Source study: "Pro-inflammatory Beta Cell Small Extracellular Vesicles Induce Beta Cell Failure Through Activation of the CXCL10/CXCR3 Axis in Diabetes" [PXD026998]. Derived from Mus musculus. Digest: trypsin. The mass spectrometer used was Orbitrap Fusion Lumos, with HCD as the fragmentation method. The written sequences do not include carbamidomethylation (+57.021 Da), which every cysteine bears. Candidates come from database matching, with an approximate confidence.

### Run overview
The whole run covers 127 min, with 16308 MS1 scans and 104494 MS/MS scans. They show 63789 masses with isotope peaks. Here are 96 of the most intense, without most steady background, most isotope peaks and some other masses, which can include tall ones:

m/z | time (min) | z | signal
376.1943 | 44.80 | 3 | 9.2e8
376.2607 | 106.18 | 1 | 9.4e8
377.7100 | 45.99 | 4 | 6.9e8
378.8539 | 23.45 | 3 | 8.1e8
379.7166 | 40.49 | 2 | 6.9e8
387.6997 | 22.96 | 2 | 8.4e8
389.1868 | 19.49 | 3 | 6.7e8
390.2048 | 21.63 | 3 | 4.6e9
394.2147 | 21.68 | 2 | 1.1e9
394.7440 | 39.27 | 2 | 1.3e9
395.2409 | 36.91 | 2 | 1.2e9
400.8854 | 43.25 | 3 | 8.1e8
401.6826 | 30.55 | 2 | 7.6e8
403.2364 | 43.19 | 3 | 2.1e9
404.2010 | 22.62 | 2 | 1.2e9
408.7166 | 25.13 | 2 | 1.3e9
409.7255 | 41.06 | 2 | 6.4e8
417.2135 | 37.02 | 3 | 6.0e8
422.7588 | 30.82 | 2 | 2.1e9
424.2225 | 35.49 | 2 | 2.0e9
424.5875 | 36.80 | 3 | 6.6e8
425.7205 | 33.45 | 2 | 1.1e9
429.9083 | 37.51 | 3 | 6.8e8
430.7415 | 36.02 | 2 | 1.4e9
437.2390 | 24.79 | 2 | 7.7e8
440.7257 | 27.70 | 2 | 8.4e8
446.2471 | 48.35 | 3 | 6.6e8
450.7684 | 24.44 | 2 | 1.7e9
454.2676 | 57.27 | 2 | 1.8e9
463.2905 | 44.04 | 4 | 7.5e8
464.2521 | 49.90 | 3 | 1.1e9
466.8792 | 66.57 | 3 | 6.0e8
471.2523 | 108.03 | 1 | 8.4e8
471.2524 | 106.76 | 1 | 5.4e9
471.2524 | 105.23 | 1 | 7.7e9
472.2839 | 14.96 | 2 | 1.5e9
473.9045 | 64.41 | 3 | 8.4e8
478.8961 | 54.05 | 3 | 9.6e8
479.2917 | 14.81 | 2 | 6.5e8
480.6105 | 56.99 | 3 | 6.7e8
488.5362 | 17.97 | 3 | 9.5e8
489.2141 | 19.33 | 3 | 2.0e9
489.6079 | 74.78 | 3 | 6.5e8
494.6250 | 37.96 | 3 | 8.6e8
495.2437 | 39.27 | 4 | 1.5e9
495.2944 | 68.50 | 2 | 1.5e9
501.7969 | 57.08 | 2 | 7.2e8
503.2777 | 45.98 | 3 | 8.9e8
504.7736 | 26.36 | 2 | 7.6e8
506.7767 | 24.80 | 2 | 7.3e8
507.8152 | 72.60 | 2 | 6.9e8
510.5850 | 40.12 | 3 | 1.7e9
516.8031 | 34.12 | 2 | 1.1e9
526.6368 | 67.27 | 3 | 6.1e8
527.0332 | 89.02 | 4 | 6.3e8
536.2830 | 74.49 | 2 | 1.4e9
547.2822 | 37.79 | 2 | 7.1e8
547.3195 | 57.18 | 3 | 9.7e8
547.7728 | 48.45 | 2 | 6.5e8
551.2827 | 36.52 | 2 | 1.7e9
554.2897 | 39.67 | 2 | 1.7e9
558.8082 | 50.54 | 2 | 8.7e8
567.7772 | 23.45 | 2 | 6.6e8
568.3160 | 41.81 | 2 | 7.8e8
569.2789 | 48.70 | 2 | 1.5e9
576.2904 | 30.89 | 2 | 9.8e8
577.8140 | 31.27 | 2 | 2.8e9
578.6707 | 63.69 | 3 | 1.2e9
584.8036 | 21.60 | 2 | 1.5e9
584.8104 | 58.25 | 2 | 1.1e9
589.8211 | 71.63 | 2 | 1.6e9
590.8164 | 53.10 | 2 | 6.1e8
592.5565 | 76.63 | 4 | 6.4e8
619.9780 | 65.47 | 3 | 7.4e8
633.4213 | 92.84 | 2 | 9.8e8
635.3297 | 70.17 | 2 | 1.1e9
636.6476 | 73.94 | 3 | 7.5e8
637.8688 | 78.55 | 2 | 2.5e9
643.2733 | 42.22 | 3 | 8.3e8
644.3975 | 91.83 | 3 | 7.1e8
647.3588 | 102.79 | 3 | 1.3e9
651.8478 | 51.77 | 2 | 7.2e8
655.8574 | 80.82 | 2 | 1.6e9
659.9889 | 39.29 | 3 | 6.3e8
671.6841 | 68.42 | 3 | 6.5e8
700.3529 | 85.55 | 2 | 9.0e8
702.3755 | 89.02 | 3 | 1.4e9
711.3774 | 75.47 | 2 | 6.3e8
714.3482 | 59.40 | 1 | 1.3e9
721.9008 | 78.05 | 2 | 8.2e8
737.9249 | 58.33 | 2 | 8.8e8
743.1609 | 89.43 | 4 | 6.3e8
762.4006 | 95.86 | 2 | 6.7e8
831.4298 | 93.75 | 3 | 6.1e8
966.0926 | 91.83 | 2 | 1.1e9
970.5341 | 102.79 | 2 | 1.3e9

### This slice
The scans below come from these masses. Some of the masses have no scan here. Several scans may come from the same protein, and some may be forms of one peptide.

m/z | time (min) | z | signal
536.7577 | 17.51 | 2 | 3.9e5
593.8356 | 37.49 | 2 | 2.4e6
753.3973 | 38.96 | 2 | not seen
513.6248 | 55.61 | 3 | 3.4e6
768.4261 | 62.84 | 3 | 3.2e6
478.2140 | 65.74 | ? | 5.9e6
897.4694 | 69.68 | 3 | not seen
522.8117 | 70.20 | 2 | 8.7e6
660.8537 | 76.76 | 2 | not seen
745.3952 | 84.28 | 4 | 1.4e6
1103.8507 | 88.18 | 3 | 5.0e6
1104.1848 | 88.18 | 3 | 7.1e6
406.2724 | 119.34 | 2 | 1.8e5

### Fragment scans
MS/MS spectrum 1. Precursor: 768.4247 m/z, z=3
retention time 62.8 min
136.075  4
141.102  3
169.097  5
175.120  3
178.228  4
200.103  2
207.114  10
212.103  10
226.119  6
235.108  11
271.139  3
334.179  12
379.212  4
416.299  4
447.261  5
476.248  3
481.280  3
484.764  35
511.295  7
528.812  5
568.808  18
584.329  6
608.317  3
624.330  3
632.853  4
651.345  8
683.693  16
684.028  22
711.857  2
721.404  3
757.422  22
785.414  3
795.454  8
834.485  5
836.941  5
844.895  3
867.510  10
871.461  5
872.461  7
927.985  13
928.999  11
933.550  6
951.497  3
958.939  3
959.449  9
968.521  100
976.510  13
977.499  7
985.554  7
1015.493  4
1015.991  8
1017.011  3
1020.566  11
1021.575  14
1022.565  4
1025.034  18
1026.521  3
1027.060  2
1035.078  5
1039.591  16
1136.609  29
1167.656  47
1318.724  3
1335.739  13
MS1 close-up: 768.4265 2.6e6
Fragment annotation: 968.521 = y8, 1167.656 = b11, 484.764 = y8(2+), 1136.609 = y10, 757.422 = y6, 568.808 = y10(2+), 1039.591 = b10, 1021.575 = b10-H2O, 1335.739 = b13, 334.179 = b3, 928.999 = y17(2+), 235.108 = b2, 212.103 = int PN, 207.114 = a2, 867.510 = b8, 985.554 = y18(2+), 511.295 = b10-H2O(2+), 872.461 = y16(2+), 584.329 = b11(2+), 226.119 = int QP, 1035.078 = y19(2+), 169.097 = int PA, 871.461 = y7, 836.941 = y15(2+), 447.261 = b4, 416.299 = y3, 379.212 = y6(2+), 632.853 = b12(2+), 136.075 = imm(Y), 175.120 = y1, 141.102 = int PA-CO, 476.248 = y8-NH3(2+), 951.497 = y8-NH3, 1318.724 = b13-NH3, 200.103 = int AQ
Peptide call: AYVILAHVTAQPAPNPEDLKR - very high

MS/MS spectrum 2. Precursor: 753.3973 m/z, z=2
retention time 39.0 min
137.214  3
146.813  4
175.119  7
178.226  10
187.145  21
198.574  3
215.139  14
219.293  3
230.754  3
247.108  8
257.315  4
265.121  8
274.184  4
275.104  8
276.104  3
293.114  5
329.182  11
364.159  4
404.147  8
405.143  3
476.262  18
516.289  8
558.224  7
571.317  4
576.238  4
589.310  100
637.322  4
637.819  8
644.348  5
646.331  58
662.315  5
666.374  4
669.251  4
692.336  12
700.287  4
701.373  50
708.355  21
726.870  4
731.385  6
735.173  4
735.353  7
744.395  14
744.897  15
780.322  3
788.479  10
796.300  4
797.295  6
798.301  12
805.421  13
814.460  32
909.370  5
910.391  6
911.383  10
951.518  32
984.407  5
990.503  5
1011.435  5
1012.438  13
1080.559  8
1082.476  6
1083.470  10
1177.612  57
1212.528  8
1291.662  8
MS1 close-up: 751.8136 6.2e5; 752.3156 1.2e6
Fragment annotation: 589.310 = y11(2+), 646.331 = y12(2+), 1177.612 = y11, 701.373 = y7, 951.518 = y9, 814.460 = y8, 187.145 = a2, 476.262 = y9(2+), 744.897 = p-H2O(2+) 13C, 744.395 = p-H2O(2+), 215.139 = b2, 805.421 = b7, 692.336 = b6, 329.182 = b3, 516.289 = y5, 1291.662 = y12, 1080.559 = y10, 637.819 = y12-NH3(2+), 175.119 = y1, 644.348 = y6, 990.503 = b9, 637.322 = y12-H2O(2+)
Peptide call: TLNPEHLGQGGVQR - very high

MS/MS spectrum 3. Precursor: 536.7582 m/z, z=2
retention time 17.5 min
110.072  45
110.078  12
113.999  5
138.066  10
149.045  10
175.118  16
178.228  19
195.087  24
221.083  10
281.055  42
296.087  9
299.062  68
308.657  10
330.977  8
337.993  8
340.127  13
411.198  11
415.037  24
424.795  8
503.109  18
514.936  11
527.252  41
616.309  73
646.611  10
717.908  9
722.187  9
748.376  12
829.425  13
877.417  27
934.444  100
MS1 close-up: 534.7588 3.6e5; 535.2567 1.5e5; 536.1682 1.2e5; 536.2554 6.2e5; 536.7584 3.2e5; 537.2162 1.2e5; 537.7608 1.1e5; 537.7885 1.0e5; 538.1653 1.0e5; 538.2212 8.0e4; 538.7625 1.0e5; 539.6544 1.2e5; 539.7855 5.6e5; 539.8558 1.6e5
Fragment annotation: none made
Peptide call: none found

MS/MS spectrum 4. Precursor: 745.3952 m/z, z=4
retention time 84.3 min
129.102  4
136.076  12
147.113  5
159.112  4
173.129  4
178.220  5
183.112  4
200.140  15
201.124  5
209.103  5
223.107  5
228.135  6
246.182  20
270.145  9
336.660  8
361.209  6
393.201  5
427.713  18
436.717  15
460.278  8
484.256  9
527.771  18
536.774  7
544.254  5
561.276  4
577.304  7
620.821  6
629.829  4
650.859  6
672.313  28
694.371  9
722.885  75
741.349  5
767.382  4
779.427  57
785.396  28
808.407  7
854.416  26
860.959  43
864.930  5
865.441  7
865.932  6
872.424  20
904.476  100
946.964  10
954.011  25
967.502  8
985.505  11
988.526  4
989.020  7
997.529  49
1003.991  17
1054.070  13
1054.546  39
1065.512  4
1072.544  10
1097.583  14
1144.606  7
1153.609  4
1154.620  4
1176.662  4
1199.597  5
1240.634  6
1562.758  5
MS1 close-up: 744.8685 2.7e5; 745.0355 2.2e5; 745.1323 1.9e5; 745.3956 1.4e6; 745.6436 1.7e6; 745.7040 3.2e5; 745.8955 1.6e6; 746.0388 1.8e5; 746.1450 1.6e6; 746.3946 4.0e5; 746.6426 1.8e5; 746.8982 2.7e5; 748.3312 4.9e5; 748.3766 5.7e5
Fragment annotation: 904.476 = y17(2+), 722.885 = y14(2+), 779.427 = y15(2+), 997.529 = y19(2+), 860.959 = y16(2+), 1054.546 = b10-H2O, 785.396 = b7, 672.313 = b6, 854.416 = b8-H2O, 954.011 = y18(2+), 246.182 = y2, 872.424 = b8, 527.771 = b10-H2O(2+), 427.713 = b8-H2O(2+), 436.717 = b8(2+), 1097.583 = y21(2+), 1054.070 = y20(2+), 136.076 = imm(Y), 985.505 = b9, 1072.544 = b10, 694.371 = y13(2+), 484.256 = b9-H2O(2+), 336.660 = b6(2+), 967.502 = b9-H2O, 460.278 = y4, 577.304 = b11-H2O(2+), 536.774 = b10(2+), 1144.606 = y11, 989.020 = y19-NH3(2+), 1240.634 = b12-H2O, 650.859 = y12(2+), 361.209 = y3, 620.821 = b12-H2O(2+), 209.103 = b2, 393.201 = b7(2+), 201.124 = int IS, 544.254 = b5, 147.113 = y1, 1154.620 = b11-H2O 13C, 629.829 = b12(2+), 767.382 = b7-H2O, 173.129 = int IS-CO, 183.112 = int IS-H2O, 129.102 = y1-H2O, 988.526 = y19-H2O(2+), 1153.609 = b11-H2O
Peptide call: AHTSFQISLSVSYIGSRPASNMAIVDVK - very high

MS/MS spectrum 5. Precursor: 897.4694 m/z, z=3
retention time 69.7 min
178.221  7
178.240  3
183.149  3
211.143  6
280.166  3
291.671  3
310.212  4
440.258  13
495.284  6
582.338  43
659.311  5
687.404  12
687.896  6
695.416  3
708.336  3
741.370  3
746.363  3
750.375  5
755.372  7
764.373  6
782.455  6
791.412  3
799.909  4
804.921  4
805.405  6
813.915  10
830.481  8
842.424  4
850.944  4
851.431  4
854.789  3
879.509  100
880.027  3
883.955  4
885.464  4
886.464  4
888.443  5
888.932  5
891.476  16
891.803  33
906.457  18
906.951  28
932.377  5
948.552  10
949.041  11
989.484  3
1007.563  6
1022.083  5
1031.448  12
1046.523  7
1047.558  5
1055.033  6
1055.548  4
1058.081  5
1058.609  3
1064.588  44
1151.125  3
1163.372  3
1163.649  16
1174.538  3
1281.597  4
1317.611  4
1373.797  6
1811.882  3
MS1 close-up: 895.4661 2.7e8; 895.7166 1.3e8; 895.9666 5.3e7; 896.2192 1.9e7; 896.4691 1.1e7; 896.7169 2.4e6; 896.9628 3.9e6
Fragment annotation: 879.509 = y9, 1064.588 = y11, 582.338 = y6, 891.803 = p-NH3(3+), 906.457 = b18(2+), 1163.649 = y12, 891.476 = p-H2O(3+), 440.258 = y9(2+), 1031.448 = b10, 687.404 = y14(2+), 813.915 = b16(2+), 948.552 = y19(2+), 830.481 = y17(2+), 755.372 = b15-H2O(2+), 1046.523 = b21-NH3(2+), 495.284 = y10-H2O(2+), 782.455 = y8, 1007.563 = y10, 805.405 = b16-NH3(2+), 1373.797 = y14, 764.373 = b15(2+), 1055.033 = b21(2+), 211.143 = int PI, 932.377 = b9, 1047.558 = y11-NH3, 1022.083 = y20(2+), 659.311 = b13(2+), 1317.611 = b13, 842.424 = b17(2+), 310.212 = int PIV, 880.027 = y18(2+), 291.671 = y6(2+), 183.149 = int PI-CO, 695.416 = y7, 989.484 = b20-H2O(2+), 1811.882 = b18
Peptide call: ESSSGEAFHVGKTPIVGQPSIPGGPVR - high

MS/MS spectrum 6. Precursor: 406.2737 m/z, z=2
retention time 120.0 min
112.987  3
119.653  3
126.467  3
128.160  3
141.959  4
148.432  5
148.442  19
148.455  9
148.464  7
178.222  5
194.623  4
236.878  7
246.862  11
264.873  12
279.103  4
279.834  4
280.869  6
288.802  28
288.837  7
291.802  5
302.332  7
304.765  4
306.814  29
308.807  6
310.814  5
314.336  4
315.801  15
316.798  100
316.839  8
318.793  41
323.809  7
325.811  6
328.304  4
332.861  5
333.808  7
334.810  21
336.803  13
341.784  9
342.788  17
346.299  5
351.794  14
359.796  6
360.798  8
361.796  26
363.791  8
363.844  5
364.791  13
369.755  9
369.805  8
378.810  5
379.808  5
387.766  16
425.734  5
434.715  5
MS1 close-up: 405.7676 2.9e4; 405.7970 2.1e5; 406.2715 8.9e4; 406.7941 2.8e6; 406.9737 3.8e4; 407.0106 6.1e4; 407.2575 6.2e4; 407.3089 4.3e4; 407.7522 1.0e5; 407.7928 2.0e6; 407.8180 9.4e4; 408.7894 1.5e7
Fragment annotation: none made
Peptide call: unidentified

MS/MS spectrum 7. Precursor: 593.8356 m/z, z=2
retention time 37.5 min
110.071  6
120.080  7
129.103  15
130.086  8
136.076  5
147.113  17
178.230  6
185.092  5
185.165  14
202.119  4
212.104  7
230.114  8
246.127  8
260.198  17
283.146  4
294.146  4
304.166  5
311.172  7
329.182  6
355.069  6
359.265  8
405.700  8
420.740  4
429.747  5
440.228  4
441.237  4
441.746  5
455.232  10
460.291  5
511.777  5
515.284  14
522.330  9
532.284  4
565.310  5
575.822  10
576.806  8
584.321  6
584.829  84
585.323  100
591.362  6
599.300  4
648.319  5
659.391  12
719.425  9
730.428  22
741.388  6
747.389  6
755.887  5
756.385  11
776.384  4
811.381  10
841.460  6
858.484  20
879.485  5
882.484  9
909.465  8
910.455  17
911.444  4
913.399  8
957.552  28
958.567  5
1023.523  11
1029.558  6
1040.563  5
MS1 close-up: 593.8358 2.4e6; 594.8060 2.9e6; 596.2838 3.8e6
Fragment annotation: 585.323 = p-NH3(2+), 584.829 = p-H2O(2+), 957.552 = y8, 730.428 = y6, 858.484 = y7, 910.455 = b8-NH3, 260.198 = y2, 147.113 = y1, 129.103 = y1-H2O, 659.391 = y5, 1023.523 = b9-NH3, 455.232 = b8-H2O(2+), 811.381 = b7-NH3, 522.330 = y4, 405.700 = b7-H2O(2+), 230.114 = b2, 909.465 = b8-H2O, 359.265 = y3, 130.086 = y1-NH3, 311.172 = b3-H2O, 212.104 = b2-H2O, 841.460 = y7-NH3, 329.182 = b3, 110.071 = imm(H), 136.076 = imm(Y), 648.319 = b6-NH3, 1040.563 = b9, 429.747 = y7(2+), 511.777 = b9-H2O(2+), 202.119 = a2
Peptide call: QTVQAHYVLK - very high

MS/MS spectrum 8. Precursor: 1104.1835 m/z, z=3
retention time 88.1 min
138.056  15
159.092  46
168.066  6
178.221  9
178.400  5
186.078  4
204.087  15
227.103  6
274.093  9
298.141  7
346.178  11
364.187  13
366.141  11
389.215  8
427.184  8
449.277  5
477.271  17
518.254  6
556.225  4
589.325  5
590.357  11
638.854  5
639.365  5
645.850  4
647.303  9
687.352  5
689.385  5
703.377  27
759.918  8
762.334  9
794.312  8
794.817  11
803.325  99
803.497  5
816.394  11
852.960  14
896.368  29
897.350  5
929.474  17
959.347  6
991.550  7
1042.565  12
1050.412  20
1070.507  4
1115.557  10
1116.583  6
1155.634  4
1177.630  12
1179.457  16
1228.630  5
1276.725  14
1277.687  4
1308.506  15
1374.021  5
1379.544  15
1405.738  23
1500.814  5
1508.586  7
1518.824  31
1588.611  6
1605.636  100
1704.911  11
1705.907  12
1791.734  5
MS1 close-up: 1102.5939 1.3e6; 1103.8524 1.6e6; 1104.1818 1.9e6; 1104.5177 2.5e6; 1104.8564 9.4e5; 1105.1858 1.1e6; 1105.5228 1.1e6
Fragment annotation: 1605.636 = y13, 803.325 = y13(2+), 159.092 = imm(W), 1518.824 = b13, 896.368 = y14(2+), 703.377 = b12(2+), 1405.738 = b12, 1050.412 = y8, 477.271 = b4, 1179.457 = y9, 1308.506 = y10, 1379.544 = y11, 852.960 = b14(2+), 364.187 = b3, 1705.907 = b14 13C, 1177.630 = b10, 794.817 = y13-NH3(2+), 590.357 = b5, 1704.911 = b14, 346.178 = b3-H2O, 762.334 = y6, 647.303 = y5, 427.184 = int PEAE, 794.312 = y13-H2O(2+), 759.918 = b13(2+), 389.215 = y3, 298.141 = int PEA, 991.550 = b9, 1508.586 = y12, 227.103 = int PE, 1588.611 = y13-NH3, 518.254 = y4, 638.854 = b11(2+), 1791.734 = y14, 449.277 = a4, 1500.814 = b13-H2O, 589.325 = b10(2+), 556.225 = int PEAEE
Peptide call: ISYIIGKDTWVELWPEAEECQDEENQK as its M+1 isotope - very high

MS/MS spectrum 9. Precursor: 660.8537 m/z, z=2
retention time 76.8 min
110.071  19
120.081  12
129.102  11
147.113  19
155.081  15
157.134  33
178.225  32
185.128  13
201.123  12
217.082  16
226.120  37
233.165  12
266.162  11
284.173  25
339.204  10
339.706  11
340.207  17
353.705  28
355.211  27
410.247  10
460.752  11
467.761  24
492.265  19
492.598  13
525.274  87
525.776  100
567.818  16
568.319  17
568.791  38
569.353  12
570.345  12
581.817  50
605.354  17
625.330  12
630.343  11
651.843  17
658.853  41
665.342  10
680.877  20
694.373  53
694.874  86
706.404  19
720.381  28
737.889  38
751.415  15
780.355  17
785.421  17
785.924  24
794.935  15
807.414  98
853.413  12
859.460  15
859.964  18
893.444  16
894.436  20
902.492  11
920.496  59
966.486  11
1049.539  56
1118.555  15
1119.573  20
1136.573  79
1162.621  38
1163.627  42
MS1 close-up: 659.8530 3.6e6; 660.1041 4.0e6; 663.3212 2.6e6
Fragment annotation: 525.776 = y9(2+) 13C, 807.414 = y7, 525.274 = y9(2+), 1136.573 = y10, 920.496 = y8, 1049.539 = y9, 568.791 = y10(2+), 157.134 = a2, 720.381 = y6, 355.211 = y3, 284.173 = y2, 492.265 = y4, 110.071 = imm(H), 147.113 = y1, 605.354 = y5, 651.843 = p-H2O(2+), 217.082 = int SE, 1118.555 = y10-H2O, 185.128 = b2, 625.330 = y11(2+), 201.123 = int LS, 902.492 = y8-H2O, 460.752 = y8(2+), 266.162 = y2-H2O, 129.102 = y1-H2O, 966.486 = b9
Peptide call: ALSELSDLHAHK - very high

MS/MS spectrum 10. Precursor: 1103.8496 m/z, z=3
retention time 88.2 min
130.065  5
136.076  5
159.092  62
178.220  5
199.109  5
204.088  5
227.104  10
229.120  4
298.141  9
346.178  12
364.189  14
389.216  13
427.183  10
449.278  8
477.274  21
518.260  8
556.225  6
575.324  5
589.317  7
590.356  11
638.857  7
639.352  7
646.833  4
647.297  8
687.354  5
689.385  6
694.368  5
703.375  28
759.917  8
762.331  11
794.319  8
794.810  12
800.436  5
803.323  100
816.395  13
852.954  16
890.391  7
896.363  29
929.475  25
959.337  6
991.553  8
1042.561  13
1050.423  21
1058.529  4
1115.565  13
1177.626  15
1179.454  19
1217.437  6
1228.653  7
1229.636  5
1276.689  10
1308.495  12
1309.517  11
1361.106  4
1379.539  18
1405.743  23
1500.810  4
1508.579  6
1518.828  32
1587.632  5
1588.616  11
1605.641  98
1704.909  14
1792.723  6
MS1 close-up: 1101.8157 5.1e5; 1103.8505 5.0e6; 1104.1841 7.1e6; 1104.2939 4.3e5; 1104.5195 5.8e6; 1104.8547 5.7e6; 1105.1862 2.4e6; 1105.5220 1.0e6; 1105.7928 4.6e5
Fragment annotation: 803.323 = y13(2+), 1605.641 = y13, 159.092 = imm(W), 1518.828 = b13, 896.363 = y14(2+), 703.375 = b12(2+), 1405.743 = b12, 1050.423 = y8, 477.274 = b4, 1179.454 = y9, 1379.539 = y11, 852.954 = b14(2+), 1177.626 = b10, 1704.909 = b14, 364.189 = b3, 389.216 = y3, 346.178 = b3-H2O, 1308.495 = y10, 794.810 = y13-NH3(2+), 1588.616 = y13-NH3, 590.356 = b5, 762.331 = y6, 1276.689 = b11, 427.183 = int PEAE, 227.104 = int PE, 298.141 = int PEA, 991.553 = b9, 647.297 = y5, 759.917 = b13(2+), 449.278 = a4, 794.319 = y13-H2O(2+), 518.260 = y4, 639.352 = b11(2+) 13C, 890.391 = y7, 638.857 = b11(2+), 589.317 = b10(2+), 1508.579 = y12, 556.225 = int PEAEE, 136.076 = imm(Y), 199.109 = int PE-CO, 1587.632 = y13-H2O, 694.368 = b12-H2O(2+), 229.120 = int VE, 1500.810 = b13-H2O
Peptide call: ISYIIGKDTWVELWPEAEECQDEENQK - very high

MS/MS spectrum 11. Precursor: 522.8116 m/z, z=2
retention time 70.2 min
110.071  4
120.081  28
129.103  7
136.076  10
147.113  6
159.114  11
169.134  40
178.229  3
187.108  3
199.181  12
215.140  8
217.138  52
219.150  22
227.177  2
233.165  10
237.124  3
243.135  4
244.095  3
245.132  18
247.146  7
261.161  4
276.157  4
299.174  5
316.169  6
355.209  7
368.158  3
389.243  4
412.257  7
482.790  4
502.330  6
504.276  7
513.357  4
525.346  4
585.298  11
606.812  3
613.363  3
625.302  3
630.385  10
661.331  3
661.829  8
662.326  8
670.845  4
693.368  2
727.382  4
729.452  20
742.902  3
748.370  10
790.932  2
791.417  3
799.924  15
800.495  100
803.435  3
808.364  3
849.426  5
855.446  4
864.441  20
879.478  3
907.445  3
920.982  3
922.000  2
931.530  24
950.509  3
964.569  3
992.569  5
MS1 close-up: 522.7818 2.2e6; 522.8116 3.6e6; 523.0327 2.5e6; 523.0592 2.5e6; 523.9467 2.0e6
Fragment annotation: 800.495 = y7, 217.138 = a2, 931.530 = y8, 729.452 = y6, 245.132 = b2, 199.181 = int LL-CO, 630.385 = y5, 215.140 = int LE-CO, 412.257 = int AVQL, 129.103 = y1-H2O, 316.169 = b3, 502.330 = y4, 147.113 = y1, 299.174 = int AVQ, 276.157 = y2, 243.135 = int LE, 389.243 = y3, 613.363 = y5-NH3, 227.177 = int LL
Peptide call: LMAVQLLEK - very high

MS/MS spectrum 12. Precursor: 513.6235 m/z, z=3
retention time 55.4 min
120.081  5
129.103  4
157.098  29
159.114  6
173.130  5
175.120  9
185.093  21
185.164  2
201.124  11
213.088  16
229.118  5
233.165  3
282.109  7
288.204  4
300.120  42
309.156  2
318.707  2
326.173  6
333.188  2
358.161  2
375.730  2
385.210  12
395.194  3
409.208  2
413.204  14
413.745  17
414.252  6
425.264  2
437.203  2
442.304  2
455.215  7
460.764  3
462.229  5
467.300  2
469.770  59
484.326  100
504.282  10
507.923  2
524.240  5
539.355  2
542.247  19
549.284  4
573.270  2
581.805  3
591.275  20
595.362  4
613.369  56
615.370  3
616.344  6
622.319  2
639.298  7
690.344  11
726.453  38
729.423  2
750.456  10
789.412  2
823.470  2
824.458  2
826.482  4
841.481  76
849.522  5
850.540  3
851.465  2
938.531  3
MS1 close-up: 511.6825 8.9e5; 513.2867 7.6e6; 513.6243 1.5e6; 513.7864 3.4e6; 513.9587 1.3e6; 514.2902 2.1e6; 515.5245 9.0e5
Fragment annotation: 591.275 = y5, 690.344 = y6, 201.124 = b2, 750.456 = b7, 175.120 = y1, 849.522 = b8, 462.229 = y4, 173.130 = a2, 549.284 = y10(2+), 333.188 = y3, 442.304 = b4, 425.264 = b8(2+), 375.730 = b7(2+), 789.412 = y7, 573.270 = y5-H2O, 318.707 = b6(2+), 539.355 = b5
Peptide call: SLKLPPNVVEESAR - high

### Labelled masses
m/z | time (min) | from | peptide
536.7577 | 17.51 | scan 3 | unknown
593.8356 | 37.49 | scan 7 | QTVQAHYVLK
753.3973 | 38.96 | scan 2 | TLNPEHLGQGGVQR
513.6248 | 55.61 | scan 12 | SLKLPPNVVEESAR
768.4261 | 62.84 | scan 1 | AYVILAHVTAQPAPNPEDLKR
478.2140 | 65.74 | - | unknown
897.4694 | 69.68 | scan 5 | ESSSGEAFHVGKTPIVGQPSIPGGPVR
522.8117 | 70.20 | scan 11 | LMAVQLLEK
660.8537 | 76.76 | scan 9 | ALSELSDLHAHK
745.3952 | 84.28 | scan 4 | AHTSFQISLSVSYIGSRPASNMAIVDVK
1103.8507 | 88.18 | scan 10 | ISYIIGKDTWVELWPEAEECQDEENQK
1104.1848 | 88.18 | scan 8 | ISYIIGKDTWVELWPEAEECQDEENQK as its M+1 isotope
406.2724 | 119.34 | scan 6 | unknown